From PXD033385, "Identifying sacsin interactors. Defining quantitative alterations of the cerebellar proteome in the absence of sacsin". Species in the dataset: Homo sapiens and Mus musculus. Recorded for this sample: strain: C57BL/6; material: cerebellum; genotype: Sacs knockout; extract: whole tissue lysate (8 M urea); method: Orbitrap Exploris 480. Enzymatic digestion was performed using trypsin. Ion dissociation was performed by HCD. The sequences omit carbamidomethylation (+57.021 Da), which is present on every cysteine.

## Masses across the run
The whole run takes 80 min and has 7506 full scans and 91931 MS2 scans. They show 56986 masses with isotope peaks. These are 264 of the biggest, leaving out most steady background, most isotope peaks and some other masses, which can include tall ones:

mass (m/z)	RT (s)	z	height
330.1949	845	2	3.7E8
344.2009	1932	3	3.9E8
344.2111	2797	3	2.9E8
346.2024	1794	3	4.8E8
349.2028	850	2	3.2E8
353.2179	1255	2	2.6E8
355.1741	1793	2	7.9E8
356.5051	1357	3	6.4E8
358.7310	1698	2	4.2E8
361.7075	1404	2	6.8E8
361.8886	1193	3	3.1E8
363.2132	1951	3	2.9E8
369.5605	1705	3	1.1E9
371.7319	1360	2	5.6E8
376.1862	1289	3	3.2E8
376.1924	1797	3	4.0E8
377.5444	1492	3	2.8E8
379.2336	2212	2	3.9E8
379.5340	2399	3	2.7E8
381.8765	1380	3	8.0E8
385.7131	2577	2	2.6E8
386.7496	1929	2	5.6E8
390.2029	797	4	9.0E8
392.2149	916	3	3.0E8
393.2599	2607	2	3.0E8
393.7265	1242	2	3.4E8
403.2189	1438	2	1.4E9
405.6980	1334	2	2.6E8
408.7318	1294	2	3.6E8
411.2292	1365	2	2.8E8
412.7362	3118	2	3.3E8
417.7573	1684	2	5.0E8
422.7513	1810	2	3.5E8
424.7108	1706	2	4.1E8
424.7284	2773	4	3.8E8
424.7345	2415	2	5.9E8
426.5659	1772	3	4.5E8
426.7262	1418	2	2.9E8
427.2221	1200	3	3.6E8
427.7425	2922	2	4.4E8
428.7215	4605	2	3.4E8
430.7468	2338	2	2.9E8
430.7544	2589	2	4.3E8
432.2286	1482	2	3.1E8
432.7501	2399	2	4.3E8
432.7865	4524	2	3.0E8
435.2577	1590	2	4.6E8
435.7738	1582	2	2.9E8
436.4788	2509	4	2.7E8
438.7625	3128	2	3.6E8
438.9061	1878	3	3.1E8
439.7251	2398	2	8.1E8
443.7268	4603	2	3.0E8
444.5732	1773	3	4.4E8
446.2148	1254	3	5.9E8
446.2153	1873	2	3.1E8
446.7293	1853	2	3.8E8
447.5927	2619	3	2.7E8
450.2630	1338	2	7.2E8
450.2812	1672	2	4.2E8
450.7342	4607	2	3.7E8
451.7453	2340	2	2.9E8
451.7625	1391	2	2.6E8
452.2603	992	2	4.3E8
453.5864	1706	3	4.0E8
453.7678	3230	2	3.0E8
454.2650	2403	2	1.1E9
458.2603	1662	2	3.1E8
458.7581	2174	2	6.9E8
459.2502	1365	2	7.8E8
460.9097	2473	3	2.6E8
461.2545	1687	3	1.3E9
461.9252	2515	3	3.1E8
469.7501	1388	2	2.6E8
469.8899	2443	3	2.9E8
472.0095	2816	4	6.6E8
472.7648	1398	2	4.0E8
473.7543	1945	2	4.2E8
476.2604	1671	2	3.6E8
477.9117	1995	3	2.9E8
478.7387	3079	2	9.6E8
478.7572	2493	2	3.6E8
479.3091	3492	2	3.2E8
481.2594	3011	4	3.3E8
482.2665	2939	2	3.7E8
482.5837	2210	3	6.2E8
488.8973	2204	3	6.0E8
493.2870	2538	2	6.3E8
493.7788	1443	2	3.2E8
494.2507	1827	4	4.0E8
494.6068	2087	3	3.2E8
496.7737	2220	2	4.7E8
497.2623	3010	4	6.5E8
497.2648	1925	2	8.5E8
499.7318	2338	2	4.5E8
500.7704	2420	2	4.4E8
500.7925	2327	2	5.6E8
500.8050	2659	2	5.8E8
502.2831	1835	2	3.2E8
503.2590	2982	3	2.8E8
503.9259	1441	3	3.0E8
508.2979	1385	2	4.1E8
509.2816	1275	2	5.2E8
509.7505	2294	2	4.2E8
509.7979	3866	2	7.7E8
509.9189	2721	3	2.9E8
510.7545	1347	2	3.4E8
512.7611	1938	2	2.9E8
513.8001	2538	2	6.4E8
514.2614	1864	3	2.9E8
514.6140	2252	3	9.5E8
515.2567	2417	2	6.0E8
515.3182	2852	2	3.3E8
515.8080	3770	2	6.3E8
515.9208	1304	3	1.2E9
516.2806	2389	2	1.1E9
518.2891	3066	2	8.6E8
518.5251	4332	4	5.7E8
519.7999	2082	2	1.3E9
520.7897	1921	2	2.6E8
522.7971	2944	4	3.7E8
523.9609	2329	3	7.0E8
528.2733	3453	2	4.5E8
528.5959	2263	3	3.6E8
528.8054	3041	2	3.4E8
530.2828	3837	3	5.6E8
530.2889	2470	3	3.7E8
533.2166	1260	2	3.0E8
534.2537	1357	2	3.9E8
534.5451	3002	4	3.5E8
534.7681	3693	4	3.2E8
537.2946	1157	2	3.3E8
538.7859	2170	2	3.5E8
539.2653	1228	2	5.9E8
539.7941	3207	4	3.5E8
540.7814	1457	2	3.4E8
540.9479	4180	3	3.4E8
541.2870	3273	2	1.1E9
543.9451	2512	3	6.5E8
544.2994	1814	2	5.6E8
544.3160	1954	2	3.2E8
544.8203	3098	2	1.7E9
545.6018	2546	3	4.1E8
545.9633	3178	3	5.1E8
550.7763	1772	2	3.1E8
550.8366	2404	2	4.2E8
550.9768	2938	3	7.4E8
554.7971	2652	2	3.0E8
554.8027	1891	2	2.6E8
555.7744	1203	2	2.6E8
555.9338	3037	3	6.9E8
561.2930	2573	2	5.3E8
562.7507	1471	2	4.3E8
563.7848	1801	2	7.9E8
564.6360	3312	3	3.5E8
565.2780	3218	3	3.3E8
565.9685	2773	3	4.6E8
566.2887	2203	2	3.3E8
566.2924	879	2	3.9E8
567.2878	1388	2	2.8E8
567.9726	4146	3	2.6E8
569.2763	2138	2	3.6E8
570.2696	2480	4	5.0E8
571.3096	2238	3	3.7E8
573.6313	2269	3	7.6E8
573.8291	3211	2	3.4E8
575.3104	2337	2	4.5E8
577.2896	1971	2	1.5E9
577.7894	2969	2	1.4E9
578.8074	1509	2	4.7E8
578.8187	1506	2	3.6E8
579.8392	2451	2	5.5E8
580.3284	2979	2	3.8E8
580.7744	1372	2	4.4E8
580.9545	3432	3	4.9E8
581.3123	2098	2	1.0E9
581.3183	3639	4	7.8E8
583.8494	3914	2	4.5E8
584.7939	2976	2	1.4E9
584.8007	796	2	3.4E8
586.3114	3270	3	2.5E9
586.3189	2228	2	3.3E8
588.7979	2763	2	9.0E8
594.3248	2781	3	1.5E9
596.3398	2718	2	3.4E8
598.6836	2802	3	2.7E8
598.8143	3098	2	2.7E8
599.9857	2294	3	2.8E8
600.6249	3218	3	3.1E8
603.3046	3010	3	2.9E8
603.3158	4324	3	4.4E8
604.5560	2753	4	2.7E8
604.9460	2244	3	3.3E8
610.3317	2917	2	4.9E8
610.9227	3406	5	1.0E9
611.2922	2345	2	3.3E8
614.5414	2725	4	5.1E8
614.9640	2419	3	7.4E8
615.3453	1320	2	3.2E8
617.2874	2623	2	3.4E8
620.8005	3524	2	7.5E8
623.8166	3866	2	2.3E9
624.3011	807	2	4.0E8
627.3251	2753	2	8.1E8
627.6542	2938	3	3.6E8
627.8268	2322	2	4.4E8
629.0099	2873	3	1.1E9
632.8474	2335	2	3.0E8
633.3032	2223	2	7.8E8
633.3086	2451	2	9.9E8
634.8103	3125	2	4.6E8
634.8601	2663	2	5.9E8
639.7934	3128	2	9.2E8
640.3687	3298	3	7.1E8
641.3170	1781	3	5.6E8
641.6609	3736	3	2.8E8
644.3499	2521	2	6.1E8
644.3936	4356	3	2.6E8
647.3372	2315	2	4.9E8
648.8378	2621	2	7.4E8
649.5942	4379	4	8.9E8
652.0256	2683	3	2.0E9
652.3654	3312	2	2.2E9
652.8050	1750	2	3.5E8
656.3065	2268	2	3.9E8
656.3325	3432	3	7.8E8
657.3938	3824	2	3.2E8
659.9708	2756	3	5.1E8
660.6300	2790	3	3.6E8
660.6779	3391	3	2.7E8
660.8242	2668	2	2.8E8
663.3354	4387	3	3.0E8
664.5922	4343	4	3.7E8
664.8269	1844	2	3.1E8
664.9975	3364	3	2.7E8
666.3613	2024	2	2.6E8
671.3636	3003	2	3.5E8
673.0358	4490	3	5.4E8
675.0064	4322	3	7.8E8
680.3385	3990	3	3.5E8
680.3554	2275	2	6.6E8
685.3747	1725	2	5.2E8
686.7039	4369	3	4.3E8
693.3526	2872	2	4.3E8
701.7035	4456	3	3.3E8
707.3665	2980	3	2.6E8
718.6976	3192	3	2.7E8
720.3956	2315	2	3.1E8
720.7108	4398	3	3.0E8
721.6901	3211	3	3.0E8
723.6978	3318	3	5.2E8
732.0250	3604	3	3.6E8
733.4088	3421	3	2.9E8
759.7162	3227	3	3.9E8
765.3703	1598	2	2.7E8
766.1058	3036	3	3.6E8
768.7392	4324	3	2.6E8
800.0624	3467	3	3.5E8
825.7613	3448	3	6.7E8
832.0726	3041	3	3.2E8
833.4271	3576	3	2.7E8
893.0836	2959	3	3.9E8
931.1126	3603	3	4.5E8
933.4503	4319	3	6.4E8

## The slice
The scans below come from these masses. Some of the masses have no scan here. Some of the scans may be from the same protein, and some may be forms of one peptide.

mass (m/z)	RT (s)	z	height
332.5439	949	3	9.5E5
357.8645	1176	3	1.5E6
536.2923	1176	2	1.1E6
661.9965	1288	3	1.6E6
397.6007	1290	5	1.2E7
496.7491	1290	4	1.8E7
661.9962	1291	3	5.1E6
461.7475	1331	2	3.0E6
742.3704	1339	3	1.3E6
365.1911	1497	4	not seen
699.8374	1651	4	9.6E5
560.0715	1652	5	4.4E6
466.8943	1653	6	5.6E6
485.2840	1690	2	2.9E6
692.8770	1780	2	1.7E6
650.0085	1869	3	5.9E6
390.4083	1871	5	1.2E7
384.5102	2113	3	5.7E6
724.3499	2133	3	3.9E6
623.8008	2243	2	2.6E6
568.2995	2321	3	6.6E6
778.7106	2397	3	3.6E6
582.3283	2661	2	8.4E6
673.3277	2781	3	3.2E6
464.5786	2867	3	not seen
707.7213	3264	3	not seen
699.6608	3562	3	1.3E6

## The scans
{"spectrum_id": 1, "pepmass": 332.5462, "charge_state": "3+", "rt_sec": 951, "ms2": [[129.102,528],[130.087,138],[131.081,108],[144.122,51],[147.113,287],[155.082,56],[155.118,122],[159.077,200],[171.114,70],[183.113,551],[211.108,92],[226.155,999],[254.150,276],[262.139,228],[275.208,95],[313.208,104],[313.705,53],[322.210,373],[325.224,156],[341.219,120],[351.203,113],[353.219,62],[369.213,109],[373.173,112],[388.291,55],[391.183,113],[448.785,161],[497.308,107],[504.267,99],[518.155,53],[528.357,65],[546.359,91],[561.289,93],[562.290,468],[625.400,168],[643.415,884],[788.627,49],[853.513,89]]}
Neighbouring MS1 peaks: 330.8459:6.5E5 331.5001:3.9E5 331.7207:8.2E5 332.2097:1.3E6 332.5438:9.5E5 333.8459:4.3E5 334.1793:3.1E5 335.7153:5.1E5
Best candidate: VAT(-h2o)VPGTLKK
Posterior probability: 90%
Close rivals: -
Protein: Large ribosomal subunit protein uL30 (Rpl7, P14148)
Annotated peaks: y1-H2O 129.102, y1-NH3 130.087, internal GT-CO 131.081, y1 147.113, internal AT(-h2o) 155.082, internal T(-h2o)V-CO 155.118, internal GT 159.077, b2 171.114, internal T(-h2o)V 183.113, a3 226.155, b3 254.150, y2 275.208, y6-H2O^2+ 313.208, y6^2+ 322.210, a4 325.224, internal AT(-h2o)VP 351.203, b4 353.219, internal PGTL 369.213, y3 388.291, y9^2+ 448.785, internal PGTLK 497.308, y5-H2O 528.357, y5 546.359, y6-H2O 625.400, y6 643.415

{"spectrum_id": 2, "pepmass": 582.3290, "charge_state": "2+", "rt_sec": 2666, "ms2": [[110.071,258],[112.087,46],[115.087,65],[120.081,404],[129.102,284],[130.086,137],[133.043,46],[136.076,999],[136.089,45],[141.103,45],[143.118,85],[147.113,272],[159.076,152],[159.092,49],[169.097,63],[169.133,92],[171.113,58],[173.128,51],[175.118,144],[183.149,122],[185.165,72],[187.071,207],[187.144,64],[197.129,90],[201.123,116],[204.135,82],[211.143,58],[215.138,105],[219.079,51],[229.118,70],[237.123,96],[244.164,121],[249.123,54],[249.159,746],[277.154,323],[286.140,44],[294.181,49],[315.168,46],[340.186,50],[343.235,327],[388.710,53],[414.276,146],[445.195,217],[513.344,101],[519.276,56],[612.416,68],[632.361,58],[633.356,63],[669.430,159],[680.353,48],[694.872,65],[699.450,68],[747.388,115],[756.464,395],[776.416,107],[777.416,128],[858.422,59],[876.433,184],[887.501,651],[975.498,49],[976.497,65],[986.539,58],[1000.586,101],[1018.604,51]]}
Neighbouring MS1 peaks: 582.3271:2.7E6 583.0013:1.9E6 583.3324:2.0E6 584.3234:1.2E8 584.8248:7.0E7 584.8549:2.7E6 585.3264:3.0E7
Best candidate: YLMSGVVAPVK
Posterior probability: 99%
Close rivals: -
Protein: Non-lysosomal glucosylceramidase (Gba2, Q69ZF3)
Annotated peaks: y1-H2O 129.102, y1-NH3 130.086, imm. Y 136.076, internal AP-CO 141.103, internal VA-CO 143.118, y1 147.113, internal AP 169.097, internal PV-CO 169.133, internal VA 171.113, internal PV 197.129, internal MS 219.079, a2 249.159, b2 277.154, y3 343.235, y4 414.276, y5 513.344, y6 612.416, y7 669.430, y8 756.464, y9 887.501, y10 1000.586

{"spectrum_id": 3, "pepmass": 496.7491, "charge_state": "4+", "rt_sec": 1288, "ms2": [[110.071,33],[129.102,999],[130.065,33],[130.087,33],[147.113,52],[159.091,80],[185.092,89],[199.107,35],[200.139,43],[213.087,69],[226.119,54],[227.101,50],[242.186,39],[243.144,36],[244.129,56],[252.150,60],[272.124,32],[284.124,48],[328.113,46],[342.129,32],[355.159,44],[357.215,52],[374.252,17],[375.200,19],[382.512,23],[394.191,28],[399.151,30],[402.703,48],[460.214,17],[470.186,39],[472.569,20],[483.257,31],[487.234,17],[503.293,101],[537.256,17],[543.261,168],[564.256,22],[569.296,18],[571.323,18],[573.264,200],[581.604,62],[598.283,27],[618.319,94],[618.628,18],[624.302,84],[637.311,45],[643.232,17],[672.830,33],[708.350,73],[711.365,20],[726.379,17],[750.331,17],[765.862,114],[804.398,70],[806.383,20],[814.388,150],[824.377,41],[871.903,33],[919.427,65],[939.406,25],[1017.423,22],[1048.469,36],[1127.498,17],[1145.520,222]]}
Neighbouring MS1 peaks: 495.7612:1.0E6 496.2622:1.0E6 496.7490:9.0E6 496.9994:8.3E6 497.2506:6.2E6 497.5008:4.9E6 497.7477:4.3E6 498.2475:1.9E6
Best candidate: IKDPDAAKPEDWDERAK
Posterior probability: 99%
Close rivals: -
Protein: Calreticulin (Calr, P14211)
Annotated peaks: y1-H2O 129.102, y1-NH3 130.087, y1 147.113, imm. W 159.091, internal DP-CO 185.092, internal PE-CO 199.107, y2-H2O 200.139, internal DP 213.087, internal PE 227.101, b2 242.186, y4-H2O^2+ 243.144, internal KD 244.129, y4^2+ 252.150, internal PDA 284.124, internal DPD 328.113, internal PED 342.129, internal PDAA 355.159, b3 357.215, y3 374.252, y9^3+ 382.512, y6-NH3^2+ 394.191, internal DPDA 399.151, y6^2+ 402.703, y7^2+ 460.214, y12^3+ 472.569, internal PDAAK 483.257, y4 503.293, y14^3+ 543.261, y9-H2O^2+ 564.256, b5 569.296, y9^2+ 573.264, y15^3+ 581.604, y5 618.319, y16^3+ 624.302, y10^2+ 637.311, internal PEDWD 643.232, y11^2+ 672.830, y12^2+ 708.350, b7 711.365, y13^2+ 765.862, y6 804.398, y14^2+ 814.388, y15^2+ 871.903, y7 919.427, y8 1048.469, y9 1145.520

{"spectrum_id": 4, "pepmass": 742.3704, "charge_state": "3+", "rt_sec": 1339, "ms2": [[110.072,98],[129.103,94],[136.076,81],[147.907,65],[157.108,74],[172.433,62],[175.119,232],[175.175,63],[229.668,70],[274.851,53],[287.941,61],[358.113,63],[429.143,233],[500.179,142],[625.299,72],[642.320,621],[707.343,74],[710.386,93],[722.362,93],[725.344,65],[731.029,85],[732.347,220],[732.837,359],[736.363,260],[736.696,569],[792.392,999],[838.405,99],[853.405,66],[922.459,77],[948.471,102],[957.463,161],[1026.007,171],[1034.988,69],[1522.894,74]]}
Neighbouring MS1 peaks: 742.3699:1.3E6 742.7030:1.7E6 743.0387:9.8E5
Best candidate: RLQEDPNYSPQRFPNAHR
Posterior probability: 90%
Close rivals: -
Protein: Large proline-rich protein BAG6 (Bag6, Q9Z1R2)
Annotated peaks: imm. H 110.072, imm. Y 136.076, y1-H2O 157.108, y1 175.119, b5-NH3 625.299, b5 642.320, p-H2O^3+ 736.363, p-NH3^3+ 736.696, y13^2+ 792.392, b7 853.405, b16^2+ 957.463, y17^2+ 1034.988

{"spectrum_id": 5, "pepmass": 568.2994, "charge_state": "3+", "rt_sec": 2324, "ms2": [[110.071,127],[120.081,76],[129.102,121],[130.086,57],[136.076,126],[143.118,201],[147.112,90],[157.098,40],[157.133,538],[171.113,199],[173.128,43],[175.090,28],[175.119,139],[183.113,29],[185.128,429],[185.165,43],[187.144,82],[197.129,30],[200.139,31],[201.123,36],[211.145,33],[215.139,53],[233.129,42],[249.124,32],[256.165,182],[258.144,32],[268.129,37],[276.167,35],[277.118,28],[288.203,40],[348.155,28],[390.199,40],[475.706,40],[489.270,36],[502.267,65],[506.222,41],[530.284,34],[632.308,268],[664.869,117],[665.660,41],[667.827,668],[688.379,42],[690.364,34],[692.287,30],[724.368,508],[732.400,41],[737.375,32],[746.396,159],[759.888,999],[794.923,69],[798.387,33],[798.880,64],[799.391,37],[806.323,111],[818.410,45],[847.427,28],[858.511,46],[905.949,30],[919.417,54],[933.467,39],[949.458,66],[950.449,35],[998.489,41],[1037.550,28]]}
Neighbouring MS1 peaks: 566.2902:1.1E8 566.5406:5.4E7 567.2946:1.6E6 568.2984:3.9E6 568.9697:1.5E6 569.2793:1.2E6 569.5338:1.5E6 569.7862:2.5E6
Best candidate: ALALAMERDGSSGGVIR
Posterior probability: 99%
Close rivals: -
Protein: Proteasome subunit beta type-6 (Psmb6, Q60692)
Annotated peaks: internal GV-CO 129.102, internal GV 157.098, a2 157.133, y1 175.119, b2 185.128, b3 256.165, y2 288.203, y10^2+ 502.267, y12^2+ 632.308, y13^2+ 667.827, y14^2+ 724.368, y8 732.400, y15^2+ 759.888, y9 847.427

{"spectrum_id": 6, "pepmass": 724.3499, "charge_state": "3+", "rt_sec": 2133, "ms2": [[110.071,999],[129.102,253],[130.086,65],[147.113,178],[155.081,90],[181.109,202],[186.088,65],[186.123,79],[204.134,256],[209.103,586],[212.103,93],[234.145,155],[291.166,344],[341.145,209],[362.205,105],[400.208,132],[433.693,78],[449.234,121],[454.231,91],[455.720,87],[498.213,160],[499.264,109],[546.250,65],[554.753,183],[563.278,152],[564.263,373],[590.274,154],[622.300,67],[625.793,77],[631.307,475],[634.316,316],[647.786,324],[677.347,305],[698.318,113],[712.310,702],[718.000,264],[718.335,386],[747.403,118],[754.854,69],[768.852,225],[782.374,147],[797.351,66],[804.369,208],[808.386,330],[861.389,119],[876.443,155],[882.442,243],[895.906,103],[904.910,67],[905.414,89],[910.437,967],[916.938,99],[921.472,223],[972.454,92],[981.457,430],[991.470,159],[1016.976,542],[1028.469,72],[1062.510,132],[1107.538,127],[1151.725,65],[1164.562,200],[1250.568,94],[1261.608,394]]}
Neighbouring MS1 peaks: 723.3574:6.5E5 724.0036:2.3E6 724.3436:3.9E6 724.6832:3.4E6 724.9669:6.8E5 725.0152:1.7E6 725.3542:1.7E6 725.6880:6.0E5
Best candidate: LNRDPEGQPGGELMLGGTDSK
Posterior probability: 99%
Close rivals: -
Protein: Cathepsin D (Ctsd, P18242)
Annotated peaks: y1-H2O 129.102, y1-NH3 130.086, y1 147.113, internal PGG 212.103, y2 234.145, internal PGGE 341.145, internal PGGEL 454.231, b8^2+ 455.720, b4 499.264, y6-H2O 546.250, y6 564.263, y13-H2O^2+ 622.300, b12^2+ 625.793, y13^2+ 631.307, y7 677.347, b7 782.374, y8 808.386, a8 882.442, b8 910.437, y9 921.472, y19^2+ 972.454, y11 1107.538, y12 1164.562, b12 1250.568, y13 1261.608

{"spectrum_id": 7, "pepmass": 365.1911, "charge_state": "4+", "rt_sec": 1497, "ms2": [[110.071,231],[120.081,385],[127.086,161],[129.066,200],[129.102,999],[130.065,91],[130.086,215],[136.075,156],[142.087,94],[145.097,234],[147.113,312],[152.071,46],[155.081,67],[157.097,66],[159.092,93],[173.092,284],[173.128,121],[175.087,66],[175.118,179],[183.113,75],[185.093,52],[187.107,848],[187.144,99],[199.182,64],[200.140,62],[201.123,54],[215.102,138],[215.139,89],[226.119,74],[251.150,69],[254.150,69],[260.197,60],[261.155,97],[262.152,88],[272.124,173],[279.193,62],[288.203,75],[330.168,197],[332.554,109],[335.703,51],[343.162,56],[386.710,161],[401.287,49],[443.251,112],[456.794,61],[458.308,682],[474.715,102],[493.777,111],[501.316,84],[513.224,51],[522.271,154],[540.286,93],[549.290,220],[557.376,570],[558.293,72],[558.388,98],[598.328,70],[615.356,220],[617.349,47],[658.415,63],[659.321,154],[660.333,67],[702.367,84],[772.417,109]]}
Best candidate: DVGAETLLHSCKK
Posterior probability: 99%
Close rivals: -
Protein: Cytosolic non-specific dipeptidase (Cndp2, Q9D1A2)
Annotated peaks: imm. H 110.071, y1-H2O 129.102, y1-NH3 130.086, y1 147.113, a2 187.107, b2 215.102, b3 272.124, y5^2+ 330.168, b4 343.162, y6^2+ 386.710, y7^2+ 443.251, y8^2+ 493.777, internal HSCK 513.224, y4 522.271, y9-H2O^2+ 549.290, y9^2+ 558.293, y5 659.321, y6 772.417

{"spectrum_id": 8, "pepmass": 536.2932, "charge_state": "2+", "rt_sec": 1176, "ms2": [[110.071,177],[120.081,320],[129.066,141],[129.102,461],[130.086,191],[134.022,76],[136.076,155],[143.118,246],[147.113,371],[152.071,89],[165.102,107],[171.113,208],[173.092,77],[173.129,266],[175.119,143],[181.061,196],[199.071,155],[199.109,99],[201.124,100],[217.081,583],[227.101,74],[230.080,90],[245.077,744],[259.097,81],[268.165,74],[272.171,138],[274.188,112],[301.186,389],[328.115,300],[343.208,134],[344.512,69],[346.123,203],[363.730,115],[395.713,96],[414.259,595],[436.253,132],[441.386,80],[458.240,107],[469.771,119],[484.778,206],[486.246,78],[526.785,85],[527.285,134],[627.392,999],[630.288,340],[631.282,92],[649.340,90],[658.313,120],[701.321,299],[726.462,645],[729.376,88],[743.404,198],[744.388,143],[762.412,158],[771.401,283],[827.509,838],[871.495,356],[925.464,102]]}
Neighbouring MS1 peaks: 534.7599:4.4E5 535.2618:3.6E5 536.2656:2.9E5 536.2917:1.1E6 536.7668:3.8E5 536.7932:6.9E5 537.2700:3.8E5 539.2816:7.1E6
Best candidate: DETVGRLPGK
Posterior probability: 99%
Close rivals: -
Protein: Protein XRP2 (Rp2, Q9EPK2)
Annotated peaks: y1-H2O 129.102, y1-NH3 130.086, y1 147.113, internal TV-CO 173.129, internal TV 201.124, a2 217.081, b2 245.077, internal LPG 268.165, y3 301.186, b3-H2O 328.115, b3 346.123, y7^2+ 363.730, y8^2+ 414.259, y9-H2O^2+ 469.771, p-H2O^2+ 527.285, y6 627.392, b6 658.313, y7 726.462, a7 743.404, b7 771.401, y8 827.509, b9 925.464

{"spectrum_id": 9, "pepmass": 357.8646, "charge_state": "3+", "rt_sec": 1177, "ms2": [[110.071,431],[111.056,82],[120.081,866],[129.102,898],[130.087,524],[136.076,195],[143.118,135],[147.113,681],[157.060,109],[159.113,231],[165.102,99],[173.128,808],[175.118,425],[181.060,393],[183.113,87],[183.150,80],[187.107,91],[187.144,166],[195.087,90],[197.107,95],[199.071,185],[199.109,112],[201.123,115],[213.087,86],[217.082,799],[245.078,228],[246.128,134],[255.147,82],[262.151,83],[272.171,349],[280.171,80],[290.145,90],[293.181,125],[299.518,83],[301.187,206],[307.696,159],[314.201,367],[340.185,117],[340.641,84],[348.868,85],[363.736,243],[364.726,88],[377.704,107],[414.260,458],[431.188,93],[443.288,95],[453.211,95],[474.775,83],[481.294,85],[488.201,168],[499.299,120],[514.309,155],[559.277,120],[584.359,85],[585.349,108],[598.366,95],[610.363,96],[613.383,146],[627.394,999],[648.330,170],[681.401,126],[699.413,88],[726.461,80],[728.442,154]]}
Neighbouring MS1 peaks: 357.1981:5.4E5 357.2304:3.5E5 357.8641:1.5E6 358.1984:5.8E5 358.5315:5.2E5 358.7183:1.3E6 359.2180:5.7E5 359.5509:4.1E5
The same neutral mass as scan 8, at another charge and at about the same time. Recurring here: scan 8's b2, y1, y3, y6, y7, y7^2+ and y8^2+.
Best candidate: DETVGRLPGK
Posterior probability: 99%
Close rivals: -
Protein: Protein XRP2 (Rp2, Q9EPK2)
Annotated peaks: y1-H2O 129.102, y1-NH3 130.087, y1 147.113, y2-NH3 187.107, a2 217.082, b2 245.078, y3 301.187, y6^2+ 314.201, y7^2+ 363.736, y8^2+ 414.260, y6-NH3 610.363, y6 627.394, y7 726.461

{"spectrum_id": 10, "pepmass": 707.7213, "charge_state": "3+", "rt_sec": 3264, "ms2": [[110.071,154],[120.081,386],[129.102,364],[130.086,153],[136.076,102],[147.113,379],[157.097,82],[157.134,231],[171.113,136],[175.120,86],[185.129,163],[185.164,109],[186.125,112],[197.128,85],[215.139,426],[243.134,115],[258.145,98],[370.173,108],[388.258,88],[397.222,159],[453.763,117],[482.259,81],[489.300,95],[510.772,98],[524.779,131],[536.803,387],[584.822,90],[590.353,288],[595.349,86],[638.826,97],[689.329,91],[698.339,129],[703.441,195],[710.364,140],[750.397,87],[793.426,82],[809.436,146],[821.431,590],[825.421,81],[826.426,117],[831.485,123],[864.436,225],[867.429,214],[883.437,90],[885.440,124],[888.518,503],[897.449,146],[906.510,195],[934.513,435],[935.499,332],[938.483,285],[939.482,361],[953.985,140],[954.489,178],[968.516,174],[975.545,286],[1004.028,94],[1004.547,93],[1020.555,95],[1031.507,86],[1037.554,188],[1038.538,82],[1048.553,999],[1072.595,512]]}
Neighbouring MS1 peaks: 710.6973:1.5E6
Best candidate: LAGERFFINPSGQITTLQK picked at isotope +1
Posterior probability: 99%
Close rivals: -
Protein: Protocadherin Fat 2 (Fat2, Q5F226)
Annotated peaks: imm. F 120.081, y1-H2O 129.102, y1-NH3 130.086, y1 147.113, a2 157.134, b2 185.129, internal IT-H2O 197.128, internal IT 215.139, y2-NH3 258.145, internal PSGQ 370.173, y3 388.258, y4 489.300, b9^2+ 524.779, y10^2+ 536.803, y11-H2O^2+ 584.822, y5 590.353, y6 703.441, b7 821.431, y7 831.485, y8 888.518, b8 934.513, y17^2+ 968.516, y9 975.545, y18^2+ 1004.028, a9 1020.555, b9 1048.553, y10 1072.595

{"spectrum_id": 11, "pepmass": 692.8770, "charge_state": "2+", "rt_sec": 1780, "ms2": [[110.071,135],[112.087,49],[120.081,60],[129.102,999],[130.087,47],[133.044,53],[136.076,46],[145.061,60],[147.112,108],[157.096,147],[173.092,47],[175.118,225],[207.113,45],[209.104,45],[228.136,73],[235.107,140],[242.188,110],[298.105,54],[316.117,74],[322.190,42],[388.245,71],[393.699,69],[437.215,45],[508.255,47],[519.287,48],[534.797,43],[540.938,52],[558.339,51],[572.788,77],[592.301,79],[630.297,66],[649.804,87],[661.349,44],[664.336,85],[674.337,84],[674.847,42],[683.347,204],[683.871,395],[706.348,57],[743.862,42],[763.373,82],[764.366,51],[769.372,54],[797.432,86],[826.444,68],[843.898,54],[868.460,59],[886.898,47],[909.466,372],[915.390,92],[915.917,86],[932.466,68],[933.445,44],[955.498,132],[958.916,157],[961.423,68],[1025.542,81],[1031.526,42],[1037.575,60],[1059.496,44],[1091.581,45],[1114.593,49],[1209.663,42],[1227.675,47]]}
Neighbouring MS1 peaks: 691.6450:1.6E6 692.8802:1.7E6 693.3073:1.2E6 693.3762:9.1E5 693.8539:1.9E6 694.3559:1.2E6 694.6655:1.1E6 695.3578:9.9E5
Best candidate: YALKPSSGSTVFK
Posterior probability: 90%
Close rivals: -
Protein: Protocadherin Fat 2 (Fat2, Q5F226)
Annotated peaks: imm. F 120.081, y1-H2O 129.102, y1-NH3 130.087, imm. Y 136.076, y1 147.112, a2 207.113, b2 235.107, y10^2+ 519.287, p-H2O^2+ 683.871, y9 909.466, y10 1037.575, b11 1091.581

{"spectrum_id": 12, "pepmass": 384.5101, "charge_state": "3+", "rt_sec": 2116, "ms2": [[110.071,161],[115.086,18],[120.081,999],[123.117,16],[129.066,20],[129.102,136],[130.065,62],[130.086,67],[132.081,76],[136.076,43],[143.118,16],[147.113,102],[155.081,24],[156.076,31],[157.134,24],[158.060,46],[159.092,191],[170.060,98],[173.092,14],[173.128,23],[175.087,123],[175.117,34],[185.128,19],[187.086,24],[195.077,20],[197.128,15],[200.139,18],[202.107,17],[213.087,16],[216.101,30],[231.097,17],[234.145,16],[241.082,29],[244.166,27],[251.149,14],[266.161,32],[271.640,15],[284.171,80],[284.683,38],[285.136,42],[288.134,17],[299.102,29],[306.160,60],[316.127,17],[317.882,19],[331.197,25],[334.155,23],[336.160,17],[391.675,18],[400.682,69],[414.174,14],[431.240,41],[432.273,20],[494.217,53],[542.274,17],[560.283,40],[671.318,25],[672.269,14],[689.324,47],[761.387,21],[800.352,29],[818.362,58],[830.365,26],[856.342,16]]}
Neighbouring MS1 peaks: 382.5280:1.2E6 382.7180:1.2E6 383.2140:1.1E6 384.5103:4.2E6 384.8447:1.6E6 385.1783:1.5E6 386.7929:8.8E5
Best candidate: FWEEEFHK
Posterior probability: 99%
Close rivals: -
Protein: Cysteine--tRNA ligase, cytoplasmic (Cars1, Q9ER72)
Annotated peaks: imm. H 110.071, imm. F 120.081, y1-H2O 129.102, y1-NH3 130.086, y1 147.113, imm. W 159.092, y2-H2O 266.161, y4-H2O^2+ 271.640, y2 284.171, internal FH 285.136, internal WE-CO 288.134, a2 306.160, internal WE 316.127, b2 334.155, y5-H2O^2+ 336.160, y6-H2O^2+ 400.682, internal EFH 414.174, y3 431.240, y7-NH3^2+ 494.217, y4-H2O 542.274, y4 560.283, y5-H2O 671.318, y5 689.324, y6-H2O 800.352, y6 818.362

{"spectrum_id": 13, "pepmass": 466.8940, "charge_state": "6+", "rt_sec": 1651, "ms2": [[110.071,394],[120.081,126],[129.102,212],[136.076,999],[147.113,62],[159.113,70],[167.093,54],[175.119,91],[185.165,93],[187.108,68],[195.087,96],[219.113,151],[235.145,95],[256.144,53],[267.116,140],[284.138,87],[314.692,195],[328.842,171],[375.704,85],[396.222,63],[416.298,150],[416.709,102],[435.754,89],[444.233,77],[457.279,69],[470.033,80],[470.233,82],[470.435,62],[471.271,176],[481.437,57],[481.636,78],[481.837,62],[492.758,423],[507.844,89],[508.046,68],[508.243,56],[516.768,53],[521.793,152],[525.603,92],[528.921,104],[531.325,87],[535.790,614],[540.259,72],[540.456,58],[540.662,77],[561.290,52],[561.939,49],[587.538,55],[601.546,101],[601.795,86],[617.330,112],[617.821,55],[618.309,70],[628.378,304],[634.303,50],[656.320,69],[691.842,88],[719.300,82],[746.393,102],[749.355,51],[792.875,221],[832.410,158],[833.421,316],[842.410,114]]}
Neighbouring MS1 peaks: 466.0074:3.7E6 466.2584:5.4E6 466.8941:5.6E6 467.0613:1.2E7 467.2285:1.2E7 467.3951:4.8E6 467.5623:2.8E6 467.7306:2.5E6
Best candidate: VYMGHGGKPWVSDFNHPHYQAGRR
Posterior probability: 90%
Close rivals: -
Protein: Cytosolic non-specific dipeptidase (Cndp2, Q9D1A2)
Annotated peaks: imm. H 110.071, imm. F 120.081, imm. Y 136.076, y1 175.119, a2 235.145, y8^3+ 328.842, y6^2+ 375.704, y7^2+ 444.233, y8^2+ 492.758, y13^3+ 528.921, y9^2+ 561.290, y14^3+ 561.939, y10^2+ 618.309, y16^3+ 656.320, y11^2+ 691.842, y12^2+ 749.355, y13^2+ 792.875, y14^2+ 842.410

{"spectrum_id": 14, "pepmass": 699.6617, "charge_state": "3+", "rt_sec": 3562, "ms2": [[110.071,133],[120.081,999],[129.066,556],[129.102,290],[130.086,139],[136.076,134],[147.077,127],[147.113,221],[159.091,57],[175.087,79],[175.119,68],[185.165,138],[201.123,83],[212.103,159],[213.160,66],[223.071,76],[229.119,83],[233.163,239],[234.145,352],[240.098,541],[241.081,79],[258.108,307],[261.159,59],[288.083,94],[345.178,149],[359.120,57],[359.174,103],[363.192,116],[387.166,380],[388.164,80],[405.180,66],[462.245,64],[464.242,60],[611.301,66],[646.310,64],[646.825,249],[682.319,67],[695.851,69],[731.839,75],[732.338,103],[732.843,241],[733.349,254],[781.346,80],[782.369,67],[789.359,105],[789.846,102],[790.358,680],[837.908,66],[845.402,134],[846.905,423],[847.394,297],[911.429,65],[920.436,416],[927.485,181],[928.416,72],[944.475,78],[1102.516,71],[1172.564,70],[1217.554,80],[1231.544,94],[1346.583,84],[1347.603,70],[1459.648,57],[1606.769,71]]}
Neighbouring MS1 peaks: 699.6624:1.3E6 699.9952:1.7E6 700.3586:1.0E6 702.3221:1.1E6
Best candidate: EQFLDGDAWTNRW(ox)VESK
Posterior probability: 40%
Close rivals: EQFLDGDAW(ox)TNRWVESK (prob. 30%)
Too few site-determining ions to place the modification firmly.
Protein: Calreticulin (Calr, P14211), if the peptide is right
Annotated peaks (best match): imm. F 120.081, y1-H2O 129.102, y1-NH3 130.086, y1 147.113, imm. W 159.091, internal LD-CO 201.123, internal LD 229.119, internal FL-CO 233.163, y2 234.145, b2-H2O 240.098, b2-NH3 241.081, b2 258.108, internal FL 261.159, internal DGD 288.083, y3-H2O 345.178, internal DGDA 359.120, internal AWT 359.174, y3 363.192, b3-H2O 387.166, b3 405.180, y9^2+ 611.301, y5-H2O 646.310, y10^2+ 646.825, y12^2+ 732.843, y12^2+ isotope 733.349, y13-H2O^2+ 781.346, y13^2+ 790.358, y14-H2O^2+ 837.908, y14^2+ 846.905, y15-H2O^2+ 911.429, y15^2+ 920.436

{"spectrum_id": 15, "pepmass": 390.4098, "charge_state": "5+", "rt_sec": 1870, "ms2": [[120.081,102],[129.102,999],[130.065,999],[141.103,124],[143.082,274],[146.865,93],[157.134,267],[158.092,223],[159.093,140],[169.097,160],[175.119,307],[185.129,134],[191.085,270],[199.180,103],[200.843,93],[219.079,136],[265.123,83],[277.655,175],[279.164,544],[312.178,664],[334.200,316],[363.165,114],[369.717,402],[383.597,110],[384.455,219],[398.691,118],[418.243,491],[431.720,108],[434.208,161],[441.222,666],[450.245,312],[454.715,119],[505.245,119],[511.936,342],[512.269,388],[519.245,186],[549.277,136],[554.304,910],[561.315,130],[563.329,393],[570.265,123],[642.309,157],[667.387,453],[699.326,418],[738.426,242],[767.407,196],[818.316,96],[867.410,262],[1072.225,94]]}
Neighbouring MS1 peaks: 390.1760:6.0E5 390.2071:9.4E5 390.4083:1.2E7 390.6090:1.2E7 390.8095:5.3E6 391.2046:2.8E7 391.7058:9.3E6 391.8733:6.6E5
Best candidate: NATKPSRDWGPALLEHR
Posterior probability: 99%
Close rivals: -
Protein: Sodium- and chloride-dependent glycine transporter 1 (Slc6a9, P28571)
Annotated peaks: internal PA-CO 141.103, internal AL-CO 157.134, a2 158.092, imm. W 159.093, internal PA 169.097, y1 175.119, internal AL 185.129, y4^2+ 277.655, y7^3+ 279.164, y2 312.178, y5^2+ 334.200, y6^2+ 369.717, y7^2+ 418.243, y3 441.222, y13^3+ 511.936, y13^3+ isotope 512.269, y4 554.304, y5 667.387, internal PSRDWG 699.326, y6 738.426, y13^2+ 767.407

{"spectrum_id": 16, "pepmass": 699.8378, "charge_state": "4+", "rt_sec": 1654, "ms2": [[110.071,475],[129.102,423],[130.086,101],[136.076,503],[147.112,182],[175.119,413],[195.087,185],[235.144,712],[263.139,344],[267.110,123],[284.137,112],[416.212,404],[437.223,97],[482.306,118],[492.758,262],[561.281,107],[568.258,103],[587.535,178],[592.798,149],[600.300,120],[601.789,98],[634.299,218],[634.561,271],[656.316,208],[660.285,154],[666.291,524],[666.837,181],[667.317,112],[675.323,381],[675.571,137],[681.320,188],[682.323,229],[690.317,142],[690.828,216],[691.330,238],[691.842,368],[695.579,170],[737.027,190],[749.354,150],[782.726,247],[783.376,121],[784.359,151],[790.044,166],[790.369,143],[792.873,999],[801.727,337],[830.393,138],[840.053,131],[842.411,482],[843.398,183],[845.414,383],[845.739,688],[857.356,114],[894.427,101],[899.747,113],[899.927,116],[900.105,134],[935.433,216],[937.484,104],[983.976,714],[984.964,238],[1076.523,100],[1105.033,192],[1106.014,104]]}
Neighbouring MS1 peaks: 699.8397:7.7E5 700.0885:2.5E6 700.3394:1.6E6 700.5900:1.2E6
The same neutral mass as scan 13, in a different charge state and at about the same time. Shared peaks include that scan's y1, y8^2+, y9^2+, y11^2+, y12^2+, y13^2+, y14^2+ and y16^3+.
Best candidate: VYMGHGGKPWVSDFNHPHYQAGRR
Posterior probability: 99%
Close rivals: -
Protein: Cytosolic non-specific dipeptidase (Cndp2, Q9D1A2)
Annotated peaks: imm. H 110.071, y3^3+ 130.086, imm. Y 136.076, y1 175.119, internal GH 195.087, a2 235.144, b2 263.139, internal PW 284.137, y8^2+ 492.758, y9^2+ 561.281, y16^3+ 656.316, y11^2+ 691.842, p-NH3^4+ 695.579, y19^3+ 737.027, y12^2+ 749.354, y20^3+ 782.726, y13-NH3^2+ 784.359, y13^2+ 792.873, y21^3+ 801.727, b8 830.393, y14^2+ 842.411, y22^3+ 845.414, y23^3+ 899.747, y15^2+ 935.433, y16^2+ 983.976, y18^2+ 1076.523, y19^2+ 1105.033

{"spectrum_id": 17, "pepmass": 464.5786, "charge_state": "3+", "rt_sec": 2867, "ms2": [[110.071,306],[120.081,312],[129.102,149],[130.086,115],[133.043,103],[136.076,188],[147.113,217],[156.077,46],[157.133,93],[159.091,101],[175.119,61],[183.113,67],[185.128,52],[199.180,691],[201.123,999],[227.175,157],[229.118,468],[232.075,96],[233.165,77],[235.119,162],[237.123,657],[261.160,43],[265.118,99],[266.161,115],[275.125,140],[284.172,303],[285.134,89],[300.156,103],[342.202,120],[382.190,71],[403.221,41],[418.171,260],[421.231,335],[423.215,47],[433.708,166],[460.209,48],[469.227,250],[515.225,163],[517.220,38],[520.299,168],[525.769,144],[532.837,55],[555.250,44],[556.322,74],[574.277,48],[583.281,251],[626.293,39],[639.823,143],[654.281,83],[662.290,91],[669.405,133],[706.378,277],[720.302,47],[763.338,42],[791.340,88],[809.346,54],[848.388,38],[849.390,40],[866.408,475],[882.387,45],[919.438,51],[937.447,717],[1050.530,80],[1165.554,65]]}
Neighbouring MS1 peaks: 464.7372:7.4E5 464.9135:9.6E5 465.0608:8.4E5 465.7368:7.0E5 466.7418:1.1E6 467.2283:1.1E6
Best candidate: ILDIACWVHHK
Posterior probability: 99%
Close rivals: -
Protein: Cathepsin D (Ctsd, P18242)
Annotated peaks: imm. H 110.071, y1-H2O 129.102, y1-NH3 130.086, imm. C(cam) 133.043, y1 147.113, internal IA-CO 157.133, imm. W 159.091, internal IA 185.128, a2 199.180, internal LD-CO 201.123, b2 227.175, internal LD 229.118, internal AC 232.075, y2-H2O 266.161, internal HH 275.125, y2 284.172, internal DIA 300.156, b3 342.202, y3-H2O 403.221, y3 421.231, internal WVH 423.215, y6^2+ 433.708, y7^2+ 469.227, internal ACWV 517.220, y4 520.299, y8^2+ 525.769, y9-H2O^2+ 574.277, y9^2+ 583.281, y10^2+ 639.823, y5 706.378, y6-NH3 849.390, y6 866.408, y7 937.447, y8 1050.530, y9 1165.554

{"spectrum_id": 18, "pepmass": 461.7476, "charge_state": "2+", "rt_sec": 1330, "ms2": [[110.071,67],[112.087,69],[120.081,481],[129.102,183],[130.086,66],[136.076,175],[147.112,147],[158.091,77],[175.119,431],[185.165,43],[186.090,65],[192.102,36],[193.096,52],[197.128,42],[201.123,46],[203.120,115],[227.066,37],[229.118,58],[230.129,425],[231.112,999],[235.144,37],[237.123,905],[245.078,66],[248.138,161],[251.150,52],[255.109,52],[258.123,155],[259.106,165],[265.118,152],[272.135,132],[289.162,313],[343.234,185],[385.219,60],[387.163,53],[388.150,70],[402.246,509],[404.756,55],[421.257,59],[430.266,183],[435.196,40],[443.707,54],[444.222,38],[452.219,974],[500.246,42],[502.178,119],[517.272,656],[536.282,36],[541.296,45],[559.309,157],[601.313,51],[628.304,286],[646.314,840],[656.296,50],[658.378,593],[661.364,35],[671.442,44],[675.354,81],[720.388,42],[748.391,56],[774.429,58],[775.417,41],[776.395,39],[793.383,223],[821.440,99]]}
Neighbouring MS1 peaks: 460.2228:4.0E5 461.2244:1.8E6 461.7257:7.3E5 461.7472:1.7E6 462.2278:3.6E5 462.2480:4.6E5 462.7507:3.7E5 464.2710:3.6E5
Best candidate: TYVESPVK
Posterior probability: 99%
Close rivals: -
Protein: Protocadherin Fat 2 (Fat2, Q5F226)
Annotated peaks: y1-H2O 129.102, y1-NH3 130.086, imm. Y 136.076, y1 147.112, a2 237.123, b2 265.118, y3 343.234, y4 430.266, y5-H2O 541.296, y5 559.309, y6 658.378, y7 821.440

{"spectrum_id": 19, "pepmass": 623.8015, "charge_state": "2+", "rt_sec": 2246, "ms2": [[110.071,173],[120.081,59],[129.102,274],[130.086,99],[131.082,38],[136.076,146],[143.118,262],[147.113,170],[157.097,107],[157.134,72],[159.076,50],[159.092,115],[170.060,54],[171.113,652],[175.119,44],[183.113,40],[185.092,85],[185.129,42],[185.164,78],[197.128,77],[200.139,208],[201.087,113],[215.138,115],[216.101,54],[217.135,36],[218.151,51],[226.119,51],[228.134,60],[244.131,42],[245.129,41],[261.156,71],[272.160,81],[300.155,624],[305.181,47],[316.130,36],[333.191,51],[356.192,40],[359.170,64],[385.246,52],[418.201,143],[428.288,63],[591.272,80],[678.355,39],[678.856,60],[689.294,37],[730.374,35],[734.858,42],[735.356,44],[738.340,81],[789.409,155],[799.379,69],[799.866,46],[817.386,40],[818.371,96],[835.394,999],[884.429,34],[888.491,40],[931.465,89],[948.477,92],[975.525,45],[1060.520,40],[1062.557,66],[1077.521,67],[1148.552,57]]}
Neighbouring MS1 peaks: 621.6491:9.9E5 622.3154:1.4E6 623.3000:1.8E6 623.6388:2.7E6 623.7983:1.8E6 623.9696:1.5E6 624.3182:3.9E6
Best candidate: WEAEEVELNK
Posterior probability: 90%
Close rivals: -
Protein: Cysteine--tRNA ligase, cytoplasmic (Cars1, Q9ER72)
Annotated peaks: y1-H2O 129.102, y1-NH3 130.086, y1 147.113, imm. W 159.092, y2-NH3 244.131, y2 261.156, b2 316.130, a3 359.170, y8 931.465, y9 1060.520

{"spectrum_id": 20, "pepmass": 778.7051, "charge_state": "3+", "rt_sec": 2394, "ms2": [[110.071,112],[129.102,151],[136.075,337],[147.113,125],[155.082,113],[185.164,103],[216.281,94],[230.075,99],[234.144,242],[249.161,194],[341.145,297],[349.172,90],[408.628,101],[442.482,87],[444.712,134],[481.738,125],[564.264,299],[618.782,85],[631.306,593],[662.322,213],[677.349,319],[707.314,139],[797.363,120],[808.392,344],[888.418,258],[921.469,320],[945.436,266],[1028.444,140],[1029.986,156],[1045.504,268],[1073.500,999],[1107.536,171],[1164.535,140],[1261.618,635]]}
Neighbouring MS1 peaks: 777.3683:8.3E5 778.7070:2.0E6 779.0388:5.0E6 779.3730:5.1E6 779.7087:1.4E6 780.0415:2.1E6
Relative to scan 6, this peptide measures about 163.07 Da heavier. Shared peaks include scan 6's y2, y6, y7, y8, y9, y11, y13 and y13^2+. Moved by the same mass, divided by the ion's charge: that scan's b4 to 662.322 (b5 here), b7 to 945.436 (b8 here), b8 to 1073.500 (b9 here), b12^2+ to 707.314 (b13^2+ here).
Best candidate: YLNRDPEGQPGGELMLGGTDSK
Posterior probability: 99%
Close rivals: -
Protein: Cathepsin D (Ctsd, P18242)
Annotated peaks: y1-H2O 129.102, imm. Y 136.075, y1 147.113, internal PG 155.082, y2 234.144, a2 249.161, internal PGGE 341.145, y3 349.172, b7^2+ 444.712, y6 564.264, y13^2+ 631.306, b5 662.322, y7 677.349, b13^2+ 707.314, y8 808.392, b7 888.418, y9 921.469, b8 945.436, a9 1045.504, b9 1073.500, y11 1107.536, y12 1164.535, y13 1261.618

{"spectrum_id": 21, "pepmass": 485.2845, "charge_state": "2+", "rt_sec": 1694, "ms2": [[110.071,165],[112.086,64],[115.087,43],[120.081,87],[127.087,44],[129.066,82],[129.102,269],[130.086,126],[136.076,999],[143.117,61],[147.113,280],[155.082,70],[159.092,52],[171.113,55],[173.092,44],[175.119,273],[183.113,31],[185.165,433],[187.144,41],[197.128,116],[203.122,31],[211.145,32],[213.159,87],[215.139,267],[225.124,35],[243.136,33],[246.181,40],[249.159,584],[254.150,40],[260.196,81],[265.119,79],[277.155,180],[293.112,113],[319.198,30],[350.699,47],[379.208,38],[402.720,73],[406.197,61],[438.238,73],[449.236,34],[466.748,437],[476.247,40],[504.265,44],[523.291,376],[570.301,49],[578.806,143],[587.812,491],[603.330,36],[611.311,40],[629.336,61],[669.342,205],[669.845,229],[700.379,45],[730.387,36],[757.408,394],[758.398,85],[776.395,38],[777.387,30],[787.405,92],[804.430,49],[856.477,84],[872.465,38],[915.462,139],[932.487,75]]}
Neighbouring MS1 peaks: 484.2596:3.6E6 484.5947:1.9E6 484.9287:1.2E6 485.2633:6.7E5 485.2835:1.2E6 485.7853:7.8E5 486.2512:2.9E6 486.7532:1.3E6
Best candidate: LVGPVEEVK
Posterior probability: 99%
Close rivals: -
Protein: Cathepsin D (Ctsd, P18242)
Annotated peaks: y1-H2O 129.102, y1-NH3 130.086, y1 147.113, a2 185.165, b2 213.159, y2 246.181, y6^2+ 350.699, y7^2+ 379.208, y4 504.265, y5 603.330, y6 700.379, y7 757.408, y8 856.477

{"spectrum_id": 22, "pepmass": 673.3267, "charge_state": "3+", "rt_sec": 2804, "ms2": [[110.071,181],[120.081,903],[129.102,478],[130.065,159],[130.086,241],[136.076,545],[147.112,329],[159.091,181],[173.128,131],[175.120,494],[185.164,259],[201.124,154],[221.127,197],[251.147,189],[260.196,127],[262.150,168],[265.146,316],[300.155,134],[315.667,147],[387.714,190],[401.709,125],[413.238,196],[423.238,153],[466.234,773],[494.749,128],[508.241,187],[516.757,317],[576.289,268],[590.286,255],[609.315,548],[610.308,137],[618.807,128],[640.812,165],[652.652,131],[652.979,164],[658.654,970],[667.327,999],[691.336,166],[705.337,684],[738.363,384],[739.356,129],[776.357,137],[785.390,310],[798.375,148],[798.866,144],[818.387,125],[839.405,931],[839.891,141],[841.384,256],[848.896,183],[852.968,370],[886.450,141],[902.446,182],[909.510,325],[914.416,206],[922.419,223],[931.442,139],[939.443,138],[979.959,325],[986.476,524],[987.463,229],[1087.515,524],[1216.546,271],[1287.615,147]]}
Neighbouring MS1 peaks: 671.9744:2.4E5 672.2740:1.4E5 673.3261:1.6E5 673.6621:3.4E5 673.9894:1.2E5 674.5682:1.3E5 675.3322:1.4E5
Best candidate: RRSETTAETFTEWTFR
Posterior probability: 99%
Close rivals: -
Protein: Sodium channel regulatory subunit beta-1 (Scn1b, P97952)
Annotated peaks: imm. F 120.081, imm. W 159.091, y1 175.120, b4^2+ 265.146, b5^2+ 315.667, b7^2+ 401.709, y3 423.238, b8^2+ 466.234, b9-NH3^2+ 508.241, b9^2+ 516.757, b10^2+ 590.286, y4 609.315, b11^2+ 640.812, p-H2O^3+ 667.327, b12^2+ 705.337, y5 738.363, b7-NH3 785.390, b13^2+ 798.375, y6 839.405, b14-H2O^2+ 839.891, b14^2+ 848.896, b8-NH3 914.416, b15^2+ 922.419, b8 931.442, y7 986.476, y8 1087.515, y9 1216.546, y10 1287.615

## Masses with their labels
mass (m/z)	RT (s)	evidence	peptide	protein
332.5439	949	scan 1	VAT(-h2o)VPGTLKK	Rpl7
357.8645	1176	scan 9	DETVGRLPGK	Rp2
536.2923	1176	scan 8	DETVGRLPGK	Rp2
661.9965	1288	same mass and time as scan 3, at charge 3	IKDPDAAKPEDWDERAK	Calr
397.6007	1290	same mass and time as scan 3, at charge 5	IKDPDAAKPEDWDERAK	Calr
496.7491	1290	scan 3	IKDPDAAKPEDWDERAK	Calr
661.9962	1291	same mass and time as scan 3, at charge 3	IKDPDAAKPEDWDERAK	Calr
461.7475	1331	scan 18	TYVESPVK	Fat2
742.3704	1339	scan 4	RLQEDPNYSPQRFPNAHR	Bag6
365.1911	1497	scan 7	DVGAETLLHSCKK	Cndp2
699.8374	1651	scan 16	VYMGHGGKPWVSDFNHPHYQAGRR	Cndp2
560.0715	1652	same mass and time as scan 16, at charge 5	VYMGHGGKPWVSDFNHPHYQAGRR	Cndp2
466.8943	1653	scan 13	VYMGHGGKPWVSDFNHPHYQAGRR	Cndp2
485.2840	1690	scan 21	LVGPVEEVK	Ctsd
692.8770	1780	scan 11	YALKPSSGSTVFK	Fat2
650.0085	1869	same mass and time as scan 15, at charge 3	NATKPSRDWGPALLEHR	Slc6a9
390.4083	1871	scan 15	NATKPSRDWGPALLEHR	Slc6a9
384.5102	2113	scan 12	FWEEEFHK	Cars1
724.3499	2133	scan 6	LNRDPEGQPGGELMLGGTDSK	Ctsd
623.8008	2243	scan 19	WEAEEVELNK	Cars1
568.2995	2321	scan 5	ALALAMERDGSSGGVIR	Psmb6
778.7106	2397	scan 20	YLNRDPEGQPGGELMLGGTDSK	Ctsd
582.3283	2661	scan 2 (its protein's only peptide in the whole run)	YLMSGVVAPVK	Gba2 (rests on one peptide)
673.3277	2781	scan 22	RRSETTAETFTEWTFR	Scn1b
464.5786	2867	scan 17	ILDIACWVHHK	Ctsd
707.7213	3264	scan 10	LAGERFFINPSGQITTLQK picked at isotope +1	Fat2
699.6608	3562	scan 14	EQFLDGDAWTNRW(ox)VESK (only a guess)	Calr, if the peptide is right

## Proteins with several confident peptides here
- Scans 6, 17, 20 and 21: 4 peptides of Cathepsin D (Ctsd, P18242). These scans cover residues 112-122, 230-251 and 299-307 of its 410 residues.
- Scans 7, 13 and 16: 2 peptides of Cytosolic non-specific dipeptidase (Cndp2, Q9D1A2). These scans cover residues 290-302 and 376-399 of its 475 residues.
- Scans 10, 11 and 18: 3 peptides of Protocadherin Fat 2 (Fat2, Q5F226). These scans cover residues 50-57, 395-407 and 2524-2542 of its 4351 residues.
- Scans 12 and 19: 2 peptides of Cysteine--tRNA ligase, cytoplasmic (Cars1, Q9ER72). These scans cover residues 301-308 and 566-575 of its 831 residues.